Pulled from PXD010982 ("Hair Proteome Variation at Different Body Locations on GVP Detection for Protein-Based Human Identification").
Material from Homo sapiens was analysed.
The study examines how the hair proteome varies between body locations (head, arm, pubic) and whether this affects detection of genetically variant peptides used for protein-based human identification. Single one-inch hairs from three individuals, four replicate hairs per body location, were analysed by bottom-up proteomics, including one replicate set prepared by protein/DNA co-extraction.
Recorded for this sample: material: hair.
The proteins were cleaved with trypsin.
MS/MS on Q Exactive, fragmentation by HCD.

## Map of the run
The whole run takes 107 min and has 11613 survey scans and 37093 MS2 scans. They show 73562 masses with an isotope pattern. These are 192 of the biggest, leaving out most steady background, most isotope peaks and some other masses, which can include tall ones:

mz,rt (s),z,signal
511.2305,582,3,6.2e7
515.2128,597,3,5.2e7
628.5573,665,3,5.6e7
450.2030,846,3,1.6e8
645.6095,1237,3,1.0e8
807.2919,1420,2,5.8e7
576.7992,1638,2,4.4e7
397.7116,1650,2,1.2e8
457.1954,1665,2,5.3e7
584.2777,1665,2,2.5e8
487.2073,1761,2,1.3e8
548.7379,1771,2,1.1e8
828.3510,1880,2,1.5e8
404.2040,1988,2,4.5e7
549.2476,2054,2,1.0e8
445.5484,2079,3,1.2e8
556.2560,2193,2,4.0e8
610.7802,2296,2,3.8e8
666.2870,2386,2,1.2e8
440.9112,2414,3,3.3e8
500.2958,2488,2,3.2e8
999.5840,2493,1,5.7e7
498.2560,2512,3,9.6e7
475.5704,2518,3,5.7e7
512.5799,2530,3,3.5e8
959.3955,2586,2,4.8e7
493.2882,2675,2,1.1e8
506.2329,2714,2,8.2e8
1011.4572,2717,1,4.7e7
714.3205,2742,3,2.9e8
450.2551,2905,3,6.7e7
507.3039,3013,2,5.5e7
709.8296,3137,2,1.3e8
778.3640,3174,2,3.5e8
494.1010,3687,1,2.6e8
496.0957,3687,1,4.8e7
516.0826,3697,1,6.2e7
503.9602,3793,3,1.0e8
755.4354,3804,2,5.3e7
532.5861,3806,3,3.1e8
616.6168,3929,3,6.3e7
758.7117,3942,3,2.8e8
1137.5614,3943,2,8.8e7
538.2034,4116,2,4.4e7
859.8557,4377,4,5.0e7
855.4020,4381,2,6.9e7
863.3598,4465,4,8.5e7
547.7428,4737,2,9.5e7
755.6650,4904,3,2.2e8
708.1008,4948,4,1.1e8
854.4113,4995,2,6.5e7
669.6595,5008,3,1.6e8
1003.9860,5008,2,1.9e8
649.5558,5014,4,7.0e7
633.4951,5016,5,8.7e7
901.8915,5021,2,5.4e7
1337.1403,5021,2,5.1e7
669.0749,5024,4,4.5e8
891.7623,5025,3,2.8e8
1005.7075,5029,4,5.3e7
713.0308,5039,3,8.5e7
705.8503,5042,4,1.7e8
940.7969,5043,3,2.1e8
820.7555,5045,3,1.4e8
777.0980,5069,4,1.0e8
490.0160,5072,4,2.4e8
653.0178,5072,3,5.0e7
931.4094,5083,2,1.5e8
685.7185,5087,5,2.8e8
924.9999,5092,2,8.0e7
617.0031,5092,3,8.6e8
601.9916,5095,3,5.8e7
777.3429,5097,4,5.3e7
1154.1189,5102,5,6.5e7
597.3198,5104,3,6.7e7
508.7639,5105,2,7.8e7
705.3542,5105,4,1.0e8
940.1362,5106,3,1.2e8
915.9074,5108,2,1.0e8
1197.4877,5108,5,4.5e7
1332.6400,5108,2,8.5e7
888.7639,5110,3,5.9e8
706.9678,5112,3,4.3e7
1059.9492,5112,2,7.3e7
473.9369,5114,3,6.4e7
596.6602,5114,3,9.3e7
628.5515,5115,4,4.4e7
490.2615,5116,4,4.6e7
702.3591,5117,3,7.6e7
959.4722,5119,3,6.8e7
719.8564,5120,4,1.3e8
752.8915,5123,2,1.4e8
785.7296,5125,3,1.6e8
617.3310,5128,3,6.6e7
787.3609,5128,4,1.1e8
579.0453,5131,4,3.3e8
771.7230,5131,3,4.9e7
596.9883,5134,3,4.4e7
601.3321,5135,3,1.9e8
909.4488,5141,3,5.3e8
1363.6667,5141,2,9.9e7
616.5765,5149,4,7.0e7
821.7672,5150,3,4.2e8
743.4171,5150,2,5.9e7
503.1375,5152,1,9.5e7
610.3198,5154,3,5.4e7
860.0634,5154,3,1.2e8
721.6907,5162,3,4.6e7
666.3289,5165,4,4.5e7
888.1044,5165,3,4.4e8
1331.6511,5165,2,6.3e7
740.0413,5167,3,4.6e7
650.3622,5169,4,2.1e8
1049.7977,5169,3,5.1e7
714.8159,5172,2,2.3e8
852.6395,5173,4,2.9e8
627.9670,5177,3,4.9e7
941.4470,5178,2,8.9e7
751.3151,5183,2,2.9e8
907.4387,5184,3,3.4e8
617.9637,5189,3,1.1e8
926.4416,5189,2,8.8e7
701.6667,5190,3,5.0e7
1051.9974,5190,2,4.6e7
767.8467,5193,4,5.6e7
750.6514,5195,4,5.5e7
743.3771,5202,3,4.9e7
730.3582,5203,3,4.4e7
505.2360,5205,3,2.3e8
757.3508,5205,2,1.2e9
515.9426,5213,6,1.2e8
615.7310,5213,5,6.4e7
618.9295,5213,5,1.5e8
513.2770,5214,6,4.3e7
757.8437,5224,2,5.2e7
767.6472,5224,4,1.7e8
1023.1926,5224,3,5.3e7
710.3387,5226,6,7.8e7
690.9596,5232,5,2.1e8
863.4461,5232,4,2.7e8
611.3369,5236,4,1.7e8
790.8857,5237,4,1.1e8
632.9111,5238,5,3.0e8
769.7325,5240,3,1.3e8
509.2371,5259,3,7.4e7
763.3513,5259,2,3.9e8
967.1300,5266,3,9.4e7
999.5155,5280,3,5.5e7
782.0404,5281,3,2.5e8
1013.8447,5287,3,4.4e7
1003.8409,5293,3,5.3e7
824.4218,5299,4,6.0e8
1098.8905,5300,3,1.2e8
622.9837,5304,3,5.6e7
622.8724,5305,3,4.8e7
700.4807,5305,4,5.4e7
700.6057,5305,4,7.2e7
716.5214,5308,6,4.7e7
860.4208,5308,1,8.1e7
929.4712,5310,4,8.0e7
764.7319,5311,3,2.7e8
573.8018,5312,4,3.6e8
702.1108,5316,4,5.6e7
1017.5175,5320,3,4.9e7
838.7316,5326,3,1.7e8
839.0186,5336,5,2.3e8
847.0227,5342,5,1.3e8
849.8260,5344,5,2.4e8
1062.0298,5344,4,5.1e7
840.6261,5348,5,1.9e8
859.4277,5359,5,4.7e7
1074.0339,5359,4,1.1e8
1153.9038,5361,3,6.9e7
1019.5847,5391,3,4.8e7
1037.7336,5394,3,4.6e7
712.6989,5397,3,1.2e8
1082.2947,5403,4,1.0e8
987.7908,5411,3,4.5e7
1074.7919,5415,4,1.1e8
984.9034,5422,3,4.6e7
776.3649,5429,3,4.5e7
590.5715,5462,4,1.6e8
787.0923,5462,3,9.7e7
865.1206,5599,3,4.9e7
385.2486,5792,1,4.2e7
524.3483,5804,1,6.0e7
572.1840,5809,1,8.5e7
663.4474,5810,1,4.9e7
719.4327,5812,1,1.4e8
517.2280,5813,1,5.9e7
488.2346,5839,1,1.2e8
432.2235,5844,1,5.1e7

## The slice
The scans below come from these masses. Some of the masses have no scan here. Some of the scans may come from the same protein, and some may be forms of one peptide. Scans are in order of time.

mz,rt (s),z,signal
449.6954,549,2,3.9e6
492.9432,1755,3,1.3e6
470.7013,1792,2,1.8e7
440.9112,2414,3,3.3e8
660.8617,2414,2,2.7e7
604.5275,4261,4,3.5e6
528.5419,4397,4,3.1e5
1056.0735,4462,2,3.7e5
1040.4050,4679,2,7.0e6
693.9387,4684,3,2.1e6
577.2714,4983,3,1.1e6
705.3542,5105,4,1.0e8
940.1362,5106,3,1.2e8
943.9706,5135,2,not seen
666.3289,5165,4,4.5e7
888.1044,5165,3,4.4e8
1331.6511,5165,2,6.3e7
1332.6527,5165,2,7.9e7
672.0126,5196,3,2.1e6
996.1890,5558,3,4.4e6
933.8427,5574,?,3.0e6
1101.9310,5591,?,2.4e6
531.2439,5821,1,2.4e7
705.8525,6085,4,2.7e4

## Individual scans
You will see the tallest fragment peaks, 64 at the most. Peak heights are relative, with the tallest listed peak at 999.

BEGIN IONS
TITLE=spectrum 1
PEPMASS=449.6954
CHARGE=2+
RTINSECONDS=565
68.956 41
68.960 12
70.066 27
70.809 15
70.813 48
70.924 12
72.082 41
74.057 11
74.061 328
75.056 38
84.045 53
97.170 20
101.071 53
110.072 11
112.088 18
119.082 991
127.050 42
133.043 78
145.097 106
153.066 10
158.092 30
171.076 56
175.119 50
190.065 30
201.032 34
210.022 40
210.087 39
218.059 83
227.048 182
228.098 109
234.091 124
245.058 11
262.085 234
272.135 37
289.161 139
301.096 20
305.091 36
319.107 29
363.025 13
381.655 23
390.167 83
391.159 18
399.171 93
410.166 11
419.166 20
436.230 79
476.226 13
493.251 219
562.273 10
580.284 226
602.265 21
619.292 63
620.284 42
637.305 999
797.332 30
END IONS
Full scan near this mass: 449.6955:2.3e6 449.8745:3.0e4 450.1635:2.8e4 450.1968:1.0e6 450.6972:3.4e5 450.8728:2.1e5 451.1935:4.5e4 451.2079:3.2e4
What each peak is: {"175.119": "y1", "289.161": "y3", "436.230": "y4", "493.251": "y5", "580.284": "y6", "637.305": "y7", "797.332": "y8", "399.171": "y8(2+)", "262.085": "b2", "319.107": "b3", "158.092": "y1-17", "272.135": "y3-17", "476.226": "y5-17", "562.273": "y6-18", "619.292": "y7-18", "620.284": "y7-17", "390.167": "y8-18(2+)", "301.096": "b3-18", "74.061": "a1", "234.091": "a2", "190.065": "int(C(+57.02)G-28)", "218.059": "int(C(+57.02)G)", "305.091": "int(C(+57.02)GS)", "112.088": "imm R-17", "133.043": "imm C(cam)"}
Putative peptide: TC(+57.02)GSGFGGR [99%]

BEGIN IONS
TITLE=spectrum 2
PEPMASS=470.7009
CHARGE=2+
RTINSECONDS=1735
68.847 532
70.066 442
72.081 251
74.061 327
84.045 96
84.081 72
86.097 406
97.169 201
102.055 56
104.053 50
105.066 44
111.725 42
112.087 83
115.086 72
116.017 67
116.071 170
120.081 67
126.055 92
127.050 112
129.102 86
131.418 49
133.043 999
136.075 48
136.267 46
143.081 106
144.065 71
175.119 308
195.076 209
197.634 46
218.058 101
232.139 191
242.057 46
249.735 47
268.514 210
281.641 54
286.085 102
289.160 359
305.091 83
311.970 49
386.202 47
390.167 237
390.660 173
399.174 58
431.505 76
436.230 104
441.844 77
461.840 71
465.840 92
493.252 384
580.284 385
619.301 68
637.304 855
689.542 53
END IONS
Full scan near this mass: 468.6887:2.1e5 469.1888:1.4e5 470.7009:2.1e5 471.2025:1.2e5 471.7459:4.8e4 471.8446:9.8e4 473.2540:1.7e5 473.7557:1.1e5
Compared with scan 1, the neutral mass is about 42.01 Da heavier. The peaks in common include scan 1's y1, y3, y4, y5, y6, y7 and y8(2+).
What each peak is: {"175.119": "y1", "232.139": "y2", "289.160": "y3", "436.230": "y4", "493.252": "y5", "580.284": "y6", "637.304": "y7", "399.174": "y8(2+)", "144.065": "b1", "281.641": "y6-18(2+)", "619.301": "y7-18", "390.167": "y8-18(2+)", "390.660": "y8-17(2+)", "286.085": "b2-18", "116.071": "a1", "305.091": "int(C(+57.02)GS)", "74.061": "imm T", "112.087": "imm R-17", "120.081": "imm F", "133.043": "imm C(cam)"}
Putative peptide: (+42.01)-TC(+57.02)GSGFGGR [99%]

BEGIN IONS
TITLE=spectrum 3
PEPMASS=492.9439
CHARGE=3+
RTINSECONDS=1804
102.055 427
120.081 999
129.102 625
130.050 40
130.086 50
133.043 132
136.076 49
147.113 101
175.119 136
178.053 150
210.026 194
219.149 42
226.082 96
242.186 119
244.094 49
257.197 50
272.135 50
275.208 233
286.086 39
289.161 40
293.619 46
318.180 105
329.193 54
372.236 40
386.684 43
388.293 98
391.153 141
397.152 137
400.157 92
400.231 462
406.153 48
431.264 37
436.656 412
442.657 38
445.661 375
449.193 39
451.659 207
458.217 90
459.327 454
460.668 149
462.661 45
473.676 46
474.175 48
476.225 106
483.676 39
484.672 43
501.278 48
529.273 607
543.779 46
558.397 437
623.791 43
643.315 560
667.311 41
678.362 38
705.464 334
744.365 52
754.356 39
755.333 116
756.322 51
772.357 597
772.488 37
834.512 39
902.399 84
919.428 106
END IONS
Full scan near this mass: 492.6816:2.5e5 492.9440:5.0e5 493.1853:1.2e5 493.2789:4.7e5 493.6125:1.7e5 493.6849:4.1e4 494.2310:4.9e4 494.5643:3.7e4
What each peak is: {"147.113": "y1", "275.208": "y2", "388.293": "y3", "459.327": "y4", "558.397": "y5", "705.464": "y6", "834.512": "y7", "329.193": "b3", "400.231": "b4", "529.273": "b5", "643.315": "b6", "772.357": "b7", "386.684": "b7(2+)", "919.428": "b8", "129.102": "y1-18", "130.086": "y1-17", "257.197": "y2-18", "755.333": "b7-17", "902.399": "b8-17", "372.236": "a4", "501.278": "a5", "744.365": "a7", "226.082": "int(EN-18)", "242.186": "int(LK)", "244.094": "int(EN)", "318.180": "int(FVA)", "431.264": "int(FVAL)", "102.055": "imm E", "120.081": "imm F"}
Putative peptide: RTAAENEFVALKK [99%]

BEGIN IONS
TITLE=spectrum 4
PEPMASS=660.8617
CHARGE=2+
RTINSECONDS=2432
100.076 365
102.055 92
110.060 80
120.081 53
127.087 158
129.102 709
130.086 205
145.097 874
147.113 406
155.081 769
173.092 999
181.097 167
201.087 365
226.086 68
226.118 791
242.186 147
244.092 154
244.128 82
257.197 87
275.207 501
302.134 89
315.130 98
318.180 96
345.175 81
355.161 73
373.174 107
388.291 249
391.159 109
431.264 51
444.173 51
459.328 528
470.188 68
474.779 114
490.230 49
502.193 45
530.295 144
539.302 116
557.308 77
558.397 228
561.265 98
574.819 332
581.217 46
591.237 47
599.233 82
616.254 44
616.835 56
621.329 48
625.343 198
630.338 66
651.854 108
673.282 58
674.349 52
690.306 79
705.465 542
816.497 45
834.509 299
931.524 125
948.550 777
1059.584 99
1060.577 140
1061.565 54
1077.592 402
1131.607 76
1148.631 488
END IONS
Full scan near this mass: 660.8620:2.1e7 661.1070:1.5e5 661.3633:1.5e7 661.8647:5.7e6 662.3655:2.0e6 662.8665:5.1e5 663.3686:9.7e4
What each peak is: {"147.113": "y1", "275.207": "y2", "388.291": "y3", "459.328": "y4", "558.397": "y5", "705.465": "y6", "834.509": "y7", "948.550": "y8", "474.779": "y8(2+)", "1077.592": "y9", "539.302": "y9(2+)", "1148.631": "y10", "574.819": "y10(2+)", "625.343": "y11(2+)", "173.092": "b2", "244.128": "b3", "373.174": "b4", "616.254": "b6", "129.102": "y1-18", "130.086": "y1-17", "257.197": "y2-18", "816.497": "y7-18", "931.524": "y8-17", "1059.584": "y9-18", "530.295": "y9-18(2+)", "1131.607": "y10-17", "616.835": "y11-17(2+)", "155.081": "b2-18", "226.118": "b3-18", "355.161": "b4-18", "470.188": "b5-17", "599.233": "b6-17", "145.097": "a2", "345.175": "a4", "651.854": "p-18(2+)", "201.087": "int(AE)", "242.186": "int(LK)", "244.092": "int(EN)", "302.134": "int(TAE)", "315.130": "int(AEN)", "318.180": "int(FVA)", "391.159": "int(NEF)", "431.264": "int(FVAL)", "444.173": "int(AENE)", "490.230": "int(NEFV)", "102.055": "imm E", "120.081": "imm F"}
Putative peptide: ATAENEFVALKK [90%]

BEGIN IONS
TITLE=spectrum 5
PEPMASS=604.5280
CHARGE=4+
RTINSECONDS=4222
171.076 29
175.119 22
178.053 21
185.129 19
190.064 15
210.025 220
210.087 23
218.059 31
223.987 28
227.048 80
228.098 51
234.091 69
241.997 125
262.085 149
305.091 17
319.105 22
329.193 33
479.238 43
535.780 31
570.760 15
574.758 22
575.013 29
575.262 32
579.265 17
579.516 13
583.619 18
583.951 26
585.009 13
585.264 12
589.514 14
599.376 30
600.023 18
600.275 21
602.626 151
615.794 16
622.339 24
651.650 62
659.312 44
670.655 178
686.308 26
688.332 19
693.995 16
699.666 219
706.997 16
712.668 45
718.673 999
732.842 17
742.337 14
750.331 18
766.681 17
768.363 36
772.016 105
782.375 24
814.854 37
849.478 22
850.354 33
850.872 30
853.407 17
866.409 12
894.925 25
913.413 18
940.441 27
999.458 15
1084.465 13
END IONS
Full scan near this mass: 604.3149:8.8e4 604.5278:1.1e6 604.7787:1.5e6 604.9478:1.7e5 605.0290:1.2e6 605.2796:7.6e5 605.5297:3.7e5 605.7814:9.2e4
Against scan 1, the neutral mass is about 1516.71 Da heavier. Recurring here: that scan's b2, b3 and y1.
What each peak is: {"175.119": "y1", "329.193": "y3", "479.238": "y9(2+)", "535.780": "y10(2+)", "615.794": "y11(2+)", "659.312": "y12(2+)", "732.842": "y13(2+)", "768.363": "y14(2+)", "583.619": "y16(3+)", "602.626": "y17(3+)", "651.650": "y18(3+)", "670.655": "y19(3+)", "699.666": "y20(3+)", "718.673": "y21(3+)", "772.016": "y22(3+)", "579.265": "y22(4+)", "262.085": "b2", "319.105": "b3", "622.339": "y6-17", "782.375": "y7-17", "853.407": "y8-17", "940.441": "y9-17", "866.409": "y16-17(2+)", "894.925": "y17-17(2+)", "234.091": "a2", "600.023": "p-18(4+)", "600.275": "p-17(4+)", "190.064": "int(C(+57.02)G-28)", "218.059": "int(C(+57.02)G)", "305.091": "int(C(+57.02)GS)", "579.516": "y22(4+)+i", "583.951": "y16(3+)+i"}
Putative peptide: TC(+57.02)GSGFGGRAFSC(+57.02)ISAC(+57.02)GPRPGR [99%]

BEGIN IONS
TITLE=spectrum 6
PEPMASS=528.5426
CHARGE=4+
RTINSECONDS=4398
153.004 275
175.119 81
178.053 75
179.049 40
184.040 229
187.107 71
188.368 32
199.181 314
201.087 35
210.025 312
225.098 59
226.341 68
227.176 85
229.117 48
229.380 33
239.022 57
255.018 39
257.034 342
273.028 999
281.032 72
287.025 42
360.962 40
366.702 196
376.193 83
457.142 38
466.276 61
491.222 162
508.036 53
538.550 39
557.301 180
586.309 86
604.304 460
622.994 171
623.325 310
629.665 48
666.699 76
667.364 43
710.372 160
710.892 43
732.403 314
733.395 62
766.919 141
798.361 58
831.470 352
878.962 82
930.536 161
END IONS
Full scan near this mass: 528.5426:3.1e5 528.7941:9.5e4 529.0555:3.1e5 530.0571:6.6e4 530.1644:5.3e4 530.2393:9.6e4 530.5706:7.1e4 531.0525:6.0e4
What each peak is: {"175.119": "y1", "376.193": "y3", "491.222": "y4", "604.304": "y5", "732.403": "y6", "366.702": "y6(2+)", "831.470": "y7", "930.536": "y8", "710.372": "y13(2+)", "766.919": "y14(2+)", "557.301": "y15(3+)", "878.962": "y16(2+)", "586.309": "y16(3+)", "666.699": "y18(3+)", "227.176": "b2", "199.181": "a2", "187.107": "int(SV)", "225.098": "int(SH)", "229.117": "int(LD)"}
Putative peptide: ILQSHISDTSVVVKLDNSR [99%]

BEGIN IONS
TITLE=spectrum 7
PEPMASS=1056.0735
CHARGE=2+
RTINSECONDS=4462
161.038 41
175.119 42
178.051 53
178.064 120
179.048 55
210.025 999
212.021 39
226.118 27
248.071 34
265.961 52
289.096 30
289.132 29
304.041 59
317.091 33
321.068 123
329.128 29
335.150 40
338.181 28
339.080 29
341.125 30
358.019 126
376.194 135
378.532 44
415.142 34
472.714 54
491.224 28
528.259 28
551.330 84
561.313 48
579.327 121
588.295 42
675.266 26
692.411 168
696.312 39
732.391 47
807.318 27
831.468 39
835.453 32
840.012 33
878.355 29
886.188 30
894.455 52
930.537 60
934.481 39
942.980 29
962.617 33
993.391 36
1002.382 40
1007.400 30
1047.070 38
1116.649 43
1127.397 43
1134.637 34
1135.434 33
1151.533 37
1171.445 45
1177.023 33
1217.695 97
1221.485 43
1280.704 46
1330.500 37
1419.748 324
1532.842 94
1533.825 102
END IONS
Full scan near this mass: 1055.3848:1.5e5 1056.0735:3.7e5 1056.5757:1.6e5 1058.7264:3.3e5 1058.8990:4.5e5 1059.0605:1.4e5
The same neutral mass as scan 6, at another charge. Recurring here: scan 6's y1, y3, y4, y6, y7 and y8.
What each peak is: {"175.119": "y1", "376.194": "y3", "491.224": "y4", "732.391": "y6", "831.468": "y7", "930.537": "y8", "1116.649": "y10", "1217.695": "y11", "1419.748": "y13", "1532.842": "y14", "835.453": "y15(2+)", "942.980": "y17(2+)", "579.327": "b5", "692.411": "b6", "894.455": "b8", "1280.704": "b12", "934.481": "y17-17(2+)", "561.313": "b5-18", "551.330": "a5", "1047.070": "p-18(2+)", "338.181": "int(SHI)"}
Putative peptide: ILQSHISDTSVVVKLDNSR [99%]

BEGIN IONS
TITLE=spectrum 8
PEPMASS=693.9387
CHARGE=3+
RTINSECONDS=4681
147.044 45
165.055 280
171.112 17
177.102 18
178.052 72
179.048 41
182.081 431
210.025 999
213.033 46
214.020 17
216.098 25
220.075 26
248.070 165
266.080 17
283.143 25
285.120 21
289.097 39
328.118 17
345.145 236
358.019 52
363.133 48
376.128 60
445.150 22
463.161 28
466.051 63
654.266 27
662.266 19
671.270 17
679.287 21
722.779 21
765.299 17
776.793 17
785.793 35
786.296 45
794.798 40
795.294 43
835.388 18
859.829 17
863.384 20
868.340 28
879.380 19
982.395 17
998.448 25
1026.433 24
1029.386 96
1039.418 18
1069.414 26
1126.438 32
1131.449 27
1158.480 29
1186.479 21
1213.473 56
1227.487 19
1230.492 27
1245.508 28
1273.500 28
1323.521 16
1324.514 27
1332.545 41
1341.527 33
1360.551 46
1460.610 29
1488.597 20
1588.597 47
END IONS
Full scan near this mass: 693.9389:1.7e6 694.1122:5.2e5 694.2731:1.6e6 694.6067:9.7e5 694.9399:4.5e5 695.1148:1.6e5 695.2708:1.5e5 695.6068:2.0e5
What each peak is: {"182.081": "y1", "345.145": "y2", "248.070": "b2", "376.128": "b3", "463.161": "b4", "1029.386": "b8", "1126.438": "b9", "1227.487": "b10", "722.779": "b12(2+)", "1588.597": "b14", "794.798": "b14(2+)", "868.340": "b15(2+)", "445.150": "b4-18", "785.793": "b14-18(2+)", "859.829": "b15-17(2+)", "220.075": "a2", "786.296": "b14-18(2+)+i", "795.294": "b14(2+)+i"}
Putative peptide: SC(+57.02)QSSC(+57.02)YRPTC(+57.02)GSGFYY [99%]

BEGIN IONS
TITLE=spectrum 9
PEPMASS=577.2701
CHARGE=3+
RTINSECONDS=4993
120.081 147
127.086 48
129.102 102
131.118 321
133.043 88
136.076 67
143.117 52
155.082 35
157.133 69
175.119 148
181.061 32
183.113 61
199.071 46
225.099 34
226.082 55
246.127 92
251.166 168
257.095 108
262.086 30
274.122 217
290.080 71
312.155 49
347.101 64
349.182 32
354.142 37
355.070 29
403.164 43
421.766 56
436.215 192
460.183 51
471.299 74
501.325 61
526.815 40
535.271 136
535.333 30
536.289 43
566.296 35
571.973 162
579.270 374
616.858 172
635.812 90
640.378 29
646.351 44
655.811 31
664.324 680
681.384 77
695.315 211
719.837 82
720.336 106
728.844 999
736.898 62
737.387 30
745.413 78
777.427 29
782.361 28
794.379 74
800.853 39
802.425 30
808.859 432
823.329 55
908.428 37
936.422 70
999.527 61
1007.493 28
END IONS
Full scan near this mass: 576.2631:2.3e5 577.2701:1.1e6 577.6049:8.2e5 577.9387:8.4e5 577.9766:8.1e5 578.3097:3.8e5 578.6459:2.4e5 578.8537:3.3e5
What each peak is: nothing assigned
Putative peptide: none found

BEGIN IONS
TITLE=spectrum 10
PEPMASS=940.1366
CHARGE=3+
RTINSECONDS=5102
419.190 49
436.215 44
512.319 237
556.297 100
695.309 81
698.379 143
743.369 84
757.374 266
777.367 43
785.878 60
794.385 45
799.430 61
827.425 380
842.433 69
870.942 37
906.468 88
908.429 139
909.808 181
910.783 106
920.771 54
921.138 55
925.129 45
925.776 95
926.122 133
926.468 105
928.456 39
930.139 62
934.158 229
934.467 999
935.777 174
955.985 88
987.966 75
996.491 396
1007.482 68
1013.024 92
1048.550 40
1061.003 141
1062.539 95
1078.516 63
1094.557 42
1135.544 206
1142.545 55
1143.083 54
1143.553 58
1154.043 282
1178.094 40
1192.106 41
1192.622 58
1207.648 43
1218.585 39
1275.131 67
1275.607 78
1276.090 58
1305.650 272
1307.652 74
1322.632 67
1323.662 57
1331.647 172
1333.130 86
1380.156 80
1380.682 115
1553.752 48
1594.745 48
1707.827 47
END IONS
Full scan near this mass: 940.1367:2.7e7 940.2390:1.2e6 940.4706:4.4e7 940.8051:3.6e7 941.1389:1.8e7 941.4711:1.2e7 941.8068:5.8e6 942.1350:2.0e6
What each peak is: {"436.215": "y4", "695.309": "y6", "794.385": "y7", "908.429": "y8", "1007.482": "y9", "1078.516": "y10", "1135.544": "y11", "1305.650": "y13", "1594.745": "y15", "1707.827": "y16", "996.491": "y18(2+)", "1061.003": "y19(2+)", "1154.043": "y21(2+)", "1218.585": "y22(2+)", "1275.131": "y23(2+)", "1331.647": "y24(2+)", "512.319": "b4", "698.379": "b6", "827.425": "b7", "556.297": "b9(2+)", "757.374": "b12(2+)", "785.878": "b13(2+)", "842.433": "b14(2+)", "870.942": "b15(2+)", "906.468": "b16(2+)", "955.985": "b17(2+)", "1013.024": "b18(2+)", "1062.539": "b19(2+)", "1142.545": "b20(2+)", "1192.106": "b21(2+)", "1322.632": "b24(2+)", "419.190": "y4-17", "777.367": "y7-17", "987.966": "y18-17(2+)", "1094.557": "b9-17", "1207.648": "b10-17", "1553.752": "b13-17", "799.430": "a7", "934.467": "p-17(3+)"}
Putative peptide: RLLEGEEQRLC(+57.02)EGIGAVNVC(+57.02)VSSSR [99%]

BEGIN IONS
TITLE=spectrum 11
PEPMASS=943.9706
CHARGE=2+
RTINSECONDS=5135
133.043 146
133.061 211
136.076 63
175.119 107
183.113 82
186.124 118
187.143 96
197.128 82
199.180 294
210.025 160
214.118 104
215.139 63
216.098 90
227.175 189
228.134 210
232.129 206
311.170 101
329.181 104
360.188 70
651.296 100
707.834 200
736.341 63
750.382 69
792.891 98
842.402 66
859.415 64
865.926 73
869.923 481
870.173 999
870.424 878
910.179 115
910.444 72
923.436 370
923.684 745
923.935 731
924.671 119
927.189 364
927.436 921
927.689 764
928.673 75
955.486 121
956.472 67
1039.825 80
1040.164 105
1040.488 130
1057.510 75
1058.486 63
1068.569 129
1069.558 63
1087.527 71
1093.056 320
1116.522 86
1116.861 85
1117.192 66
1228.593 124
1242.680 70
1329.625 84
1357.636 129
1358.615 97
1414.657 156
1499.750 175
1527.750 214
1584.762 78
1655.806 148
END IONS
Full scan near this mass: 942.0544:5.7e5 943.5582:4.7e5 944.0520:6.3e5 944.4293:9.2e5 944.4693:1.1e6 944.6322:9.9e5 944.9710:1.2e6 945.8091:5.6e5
What each peak is: {"133.061": "y1", "232.129": "y2", "360.188": "y4", "227.175": "b2", "955.486": "b8", "1068.569": "b9", "1228.593": "b10", "1357.636": "b11", "1414.657": "b12", "707.834": "b12(2+)", "1527.750": "b13", "1584.762": "b14", "792.891": "b14(2+)", "1655.806": "b15", "214.118": "y2-18", "199.180": "a2", "1499.750": "a13", "133.043": "imm C(cam)"}
Putative peptide: LLEGEEQRLC(+57.02)EGIGAVN [99%]

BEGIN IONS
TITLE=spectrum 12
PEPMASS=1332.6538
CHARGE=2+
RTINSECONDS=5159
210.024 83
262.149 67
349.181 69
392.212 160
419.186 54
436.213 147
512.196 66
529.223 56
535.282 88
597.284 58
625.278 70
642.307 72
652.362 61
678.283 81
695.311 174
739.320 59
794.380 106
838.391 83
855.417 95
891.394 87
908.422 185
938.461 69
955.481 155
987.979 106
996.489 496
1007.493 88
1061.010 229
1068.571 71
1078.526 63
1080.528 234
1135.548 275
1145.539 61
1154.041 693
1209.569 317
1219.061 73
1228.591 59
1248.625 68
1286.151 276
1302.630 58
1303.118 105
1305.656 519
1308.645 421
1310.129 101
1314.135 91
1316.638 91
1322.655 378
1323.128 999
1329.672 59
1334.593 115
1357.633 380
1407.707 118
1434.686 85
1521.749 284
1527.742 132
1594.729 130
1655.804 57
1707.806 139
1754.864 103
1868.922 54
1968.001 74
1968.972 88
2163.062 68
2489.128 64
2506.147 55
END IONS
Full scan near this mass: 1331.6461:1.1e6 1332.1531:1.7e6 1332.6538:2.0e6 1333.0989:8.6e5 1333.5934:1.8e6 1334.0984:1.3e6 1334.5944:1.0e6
What each peak is: {"262.149": "y2", "349.181": "y3", "436.213": "y4", "535.282": "y5", "695.311": "y6", "794.380": "y7", "908.422": "y8", "1007.493": "y9", "1078.526": "y10", "1135.548": "y11", "1248.625": "y12", "1305.656": "y13", "1434.686": "y14", "1594.729": "y15", "1707.806": "y16", "996.489": "y18(2+)", "1061.010": "y19(2+)", "1154.041": "y21(2+)", "955.481": "b8", "1068.571": "b9", "1228.591": "b10", "1357.633": "b11", "1527.742": "b13", "1655.804": "b15", "1754.864": "b16", "1868.922": "b17", "419.186": "y4-17", "678.283": "y6-17", "891.394": "y8-17", "987.979": "y18-17(2+)", "938.461": "b8-17", "1323.128": "p-17(2+)"}
Putative peptide: LLEGEEQRLC(+57.02)EGIGAVNVC(+57.02)VSSSR picked at isotope +2 [99%]

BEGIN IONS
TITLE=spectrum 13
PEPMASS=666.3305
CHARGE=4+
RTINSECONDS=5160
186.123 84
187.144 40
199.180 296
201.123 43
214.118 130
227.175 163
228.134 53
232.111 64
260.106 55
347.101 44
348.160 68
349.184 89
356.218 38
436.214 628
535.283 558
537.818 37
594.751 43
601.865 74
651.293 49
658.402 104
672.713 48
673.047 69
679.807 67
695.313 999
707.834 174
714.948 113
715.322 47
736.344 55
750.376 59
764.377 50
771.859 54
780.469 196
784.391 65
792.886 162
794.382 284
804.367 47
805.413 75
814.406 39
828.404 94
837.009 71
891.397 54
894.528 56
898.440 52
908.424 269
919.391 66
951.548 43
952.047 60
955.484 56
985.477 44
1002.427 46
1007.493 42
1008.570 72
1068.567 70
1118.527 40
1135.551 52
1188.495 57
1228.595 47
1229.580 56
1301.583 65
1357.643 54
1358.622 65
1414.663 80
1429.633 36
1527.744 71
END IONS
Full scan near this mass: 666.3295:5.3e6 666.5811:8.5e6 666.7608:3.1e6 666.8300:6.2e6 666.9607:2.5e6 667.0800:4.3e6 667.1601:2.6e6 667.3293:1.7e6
Relative to scan 10, the neutral mass is about 156.10 Da lighter. The peaks in common include that scan's y4, y6, y7, y8, y9 and y11. Moved by the same mass, divided by the ion's charge: scan 10's b4 to 356.218 (b3 here), b13(2+) to 707.834 (b12(2+) here), b14(2+) to 764.377 (b13(2+) here), b15(2+) to 792.886 (b14(2+) here), b16(2+) to 828.404 (b15(2+) here).
What each peak is: {"349.184": "y3", "436.214": "y4", "535.283": "y5", "695.313": "y6", "348.160": "y6(2+)", "794.382": "y7", "908.424": "y8", "1007.493": "y9", "1135.551": "y11", "227.175": "b2", "356.218": "b3", "955.484": "b8", "1068.567": "b9", "1228.595": "b10", "1357.643": "b11", "1414.663": "b12", "707.834": "b12(2+)", "1527.744": "b13", "764.377": "b13(2+)", "792.886": "b14(2+)", "828.404": "b15(2+)", "891.397": "y8-17", "1118.527": "y11-17", "199.180": "a2", "186.123": "int(VN-28)", "214.118": "int(VN)", "228.134": "int(GIG)", "232.111": "int(VC(+57.02)-28)", "260.106": "int(VC(+57.02))", "347.101": "int(C(+57.02)EG)"}
Putative peptide: LLEGEEQRLC(+57.02)EGIGAVNVC(+57.02)VSSSR [99%]

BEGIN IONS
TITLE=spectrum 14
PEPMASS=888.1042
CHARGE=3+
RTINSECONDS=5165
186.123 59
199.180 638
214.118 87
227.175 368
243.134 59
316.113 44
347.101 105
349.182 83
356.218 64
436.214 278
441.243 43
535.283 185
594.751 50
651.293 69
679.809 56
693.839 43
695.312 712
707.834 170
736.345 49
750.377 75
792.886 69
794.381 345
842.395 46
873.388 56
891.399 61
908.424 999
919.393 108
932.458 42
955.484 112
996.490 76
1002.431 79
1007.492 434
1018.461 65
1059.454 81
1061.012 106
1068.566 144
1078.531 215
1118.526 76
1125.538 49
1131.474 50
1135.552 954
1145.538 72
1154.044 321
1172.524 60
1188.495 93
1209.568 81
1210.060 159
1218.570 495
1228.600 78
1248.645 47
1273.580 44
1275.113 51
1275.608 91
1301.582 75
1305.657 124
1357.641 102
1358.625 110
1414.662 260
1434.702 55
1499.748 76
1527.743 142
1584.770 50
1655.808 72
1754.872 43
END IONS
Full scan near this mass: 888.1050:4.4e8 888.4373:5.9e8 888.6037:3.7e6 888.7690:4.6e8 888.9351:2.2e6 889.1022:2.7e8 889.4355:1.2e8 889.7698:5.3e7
Same neutral mass as scan 13, at another charge and at about the same time. Recurring here: scan 13's y3, y4, y5, y6, y7, y8, y9 and y11.
What each peak is: {"349.182": "y3", "436.214": "y4", "535.283": "y5", "695.312": "y6", "794.381": "y7", "908.424": "y8", "1007.492": "y9", "1078.531": "y10", "1135.552": "y11", "1248.645": "y12", "1305.657": "y13", "1434.702": "y14", "932.458": "y17(2+)", "996.490": "y18(2+)", "1061.012": "y19(2+)", "1125.538": "y20(2+)", "1154.044": "y21(2+)", "1218.570": "y22(2+)", "1275.113": "y23(2+)", "227.175": "b2", "356.218": "b3", "955.484": "b8", "1068.566": "b9", "1228.600": "b10", "1357.641": "b11", "1414.662": "b12", "707.834": "b12(2+)", "1527.743": "b13", "1584.770": "b14", "792.886": "b14(2+)", "1655.808": "b15", "1754.872": "b16", "891.399": "y8-17", "1118.526": "y11-17", "1145.538": "y21-17(2+)", "1209.568": "y22-18(2+)", "1210.060": "y22-17(2+)", "199.180": "a2", "1499.748": "a13", "186.123": "int(VN-28)", "214.118": "int(VN)", "243.134": "int(LE)", "316.113": "int(EGE)", "347.101": "int(C(+57.02)EG)", "1275.608": "y23(2+)+i"}
Putative peptide: LLEGEEQRLC(+57.02)EGIGAVNVC(+57.02)VSSSR [99%]

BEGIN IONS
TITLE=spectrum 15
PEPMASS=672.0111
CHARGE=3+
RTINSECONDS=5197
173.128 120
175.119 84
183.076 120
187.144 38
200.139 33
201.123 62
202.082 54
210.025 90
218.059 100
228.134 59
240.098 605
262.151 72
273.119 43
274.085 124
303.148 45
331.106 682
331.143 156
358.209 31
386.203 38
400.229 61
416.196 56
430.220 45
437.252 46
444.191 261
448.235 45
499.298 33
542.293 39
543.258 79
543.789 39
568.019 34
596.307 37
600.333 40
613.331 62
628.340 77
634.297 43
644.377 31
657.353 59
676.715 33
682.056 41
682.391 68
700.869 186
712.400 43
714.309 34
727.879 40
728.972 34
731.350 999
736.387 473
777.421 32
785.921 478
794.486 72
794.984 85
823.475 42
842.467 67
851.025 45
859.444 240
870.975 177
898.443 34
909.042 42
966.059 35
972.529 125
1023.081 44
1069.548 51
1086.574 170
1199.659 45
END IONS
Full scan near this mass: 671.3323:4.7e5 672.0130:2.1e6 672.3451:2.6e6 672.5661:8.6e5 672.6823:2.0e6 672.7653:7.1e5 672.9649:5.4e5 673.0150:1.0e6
What each peak is: {"175.119": "y1", "448.235": "y3", "634.297": "y5", "731.350": "y6", "859.444": "y7", "972.529": "y8", "1086.574": "y9", "543.789": "y9(2+)", "1199.659": "y10", "600.333": "y10(2+)", "657.353": "y11(2+)", "700.869": "y12(2+)", "736.387": "y13(2+)", "785.921": "y14(2+)", "842.467": "y15(2+)", "870.975": "y16(2+)", "274.085": "b2", "331.106": "b3", "444.191": "b4", "543.258": "b5", "430.220": "y3-18", "1069.548": "y9-17", "727.879": "y13-17(2+)", "416.196": "a4", "200.139": "int(NL-28)", "202.082": "int(SN)", "218.059": "int(C(+57.02)G)", "228.134": "int(NL)", "273.119": "int(ASN)", "331.143": "int(C(+57.02)GL)", "386.203": "int(ASNL)"}
Putative peptide: (+42.01)-AC(+57.02)GLVASNLNLKPGEC(+57.02)LR [99%]

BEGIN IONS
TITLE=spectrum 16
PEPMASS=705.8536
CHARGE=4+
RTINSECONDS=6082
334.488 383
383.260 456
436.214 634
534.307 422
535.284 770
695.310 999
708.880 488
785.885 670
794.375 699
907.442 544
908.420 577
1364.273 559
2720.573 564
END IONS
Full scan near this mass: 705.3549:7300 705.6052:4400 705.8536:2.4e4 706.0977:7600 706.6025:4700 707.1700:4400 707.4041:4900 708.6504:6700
What each peak is: {"436.214": "y4", "535.284": "y5", "695.310": "y6", "794.375": "y7", "908.420": "y8", "785.885": "b13(2+)", "907.442": "b16(2+)"}
Putative peptide: RLLEGEEQRLC(+57.02)EGVGSVNVC(+57.02)VSSSR [90%]

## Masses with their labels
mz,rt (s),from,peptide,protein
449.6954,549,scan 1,TC(+57.02)GSGFGGR,KRT81 (or a close relative)
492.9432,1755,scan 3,RTAAENEFVALKK,KRT75 (or a close relative)
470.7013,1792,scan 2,(+42.01)-TC(+57.02)GSGFGGR,KRT81 (or a close relative)
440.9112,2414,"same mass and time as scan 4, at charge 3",ATAENEFVALKK,KRT86 (or a close relative)
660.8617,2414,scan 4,ATAENEFVALKK,KRT86 (or a close relative)
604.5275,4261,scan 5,TC(+57.02)GSGFGGRAFSC(+57.02)ISAC(+57.02)GPRPGR,KRT81 (or a close relative)
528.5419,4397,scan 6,ILQSHISDTSVVVKLDNSR,KRT81 (or a close relative)
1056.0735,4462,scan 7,ILQSHISDTSVVVKLDNSR,KRT81 (or a close relative)
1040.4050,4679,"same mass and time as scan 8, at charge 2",SC(+57.02)QSSC(+57.02)YRPTC(+57.02)GSGFYY,KRTAP13-1 (or a close relative)
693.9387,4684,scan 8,SC(+57.02)QSSC(+57.02)YRPTC(+57.02)GSGFYY,KRTAP13-1 (or a close relative)
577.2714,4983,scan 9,unknown,-
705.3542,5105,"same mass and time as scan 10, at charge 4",RLLEGEEQRLC(+57.02)EGIGAVNVC(+57.02)VSSSR,KRT81 (or a close relative)
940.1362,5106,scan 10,RLLEGEEQRLC(+57.02)EGIGAVNVC(+57.02)VSSSR,KRT81 (or a close relative)
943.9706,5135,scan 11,LLEGEEQRLC(+57.02)EGIGAVN,KRT81 (or a close relative)
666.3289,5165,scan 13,LLEGEEQRLC(+57.02)EGIGAVNVC(+57.02)VSSSR,KRT81 (or a close relative)
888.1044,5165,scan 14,LLEGEEQRLC(+57.02)EGIGAVNVC(+57.02)VSSSR,KRT81 (or a close relative)
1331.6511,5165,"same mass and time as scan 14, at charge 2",LLEGEEQRLC(+57.02)EGIGAVNVC(+57.02)VSSSR,KRT81 (or a close relative)
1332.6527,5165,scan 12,LLEGEEQRLC(+57.02)EGIGAVNVC(+57.02)VSSSR picked at isotope +2,KRT81 (or a close relative)
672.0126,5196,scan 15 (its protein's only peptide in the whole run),(+42.01)-AC(+57.02)GLVASNLNLKPGEC(+57.02)LR,LGALS1 (rests on one peptide)
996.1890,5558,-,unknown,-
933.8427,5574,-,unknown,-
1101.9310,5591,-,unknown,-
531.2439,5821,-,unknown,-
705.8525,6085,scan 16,RLLEGEEQRLC(+57.02)EGVGSVNVC(+57.02)VSSSR,KRT86 (or a close relative)

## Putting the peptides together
- Scans 1, 2, 5, 6, 7, 10, 11, 12, 13 and 14: 6 peptides of Keratin, type II cuticular Hb1 (KRT81, Q14533). These scans cover residues 2-24, 249-267 and 408-432 of its 505 residues. 1 of the peptides could also come from a close relative.
- Scans 4 and 16: 2 peptides of Keratin, type II cuticular Hb6 (KRT86, O43790). These scans cover residues 202-213 and 408-432 of its 486 residues. 1 of the peptides could also come from a close relative.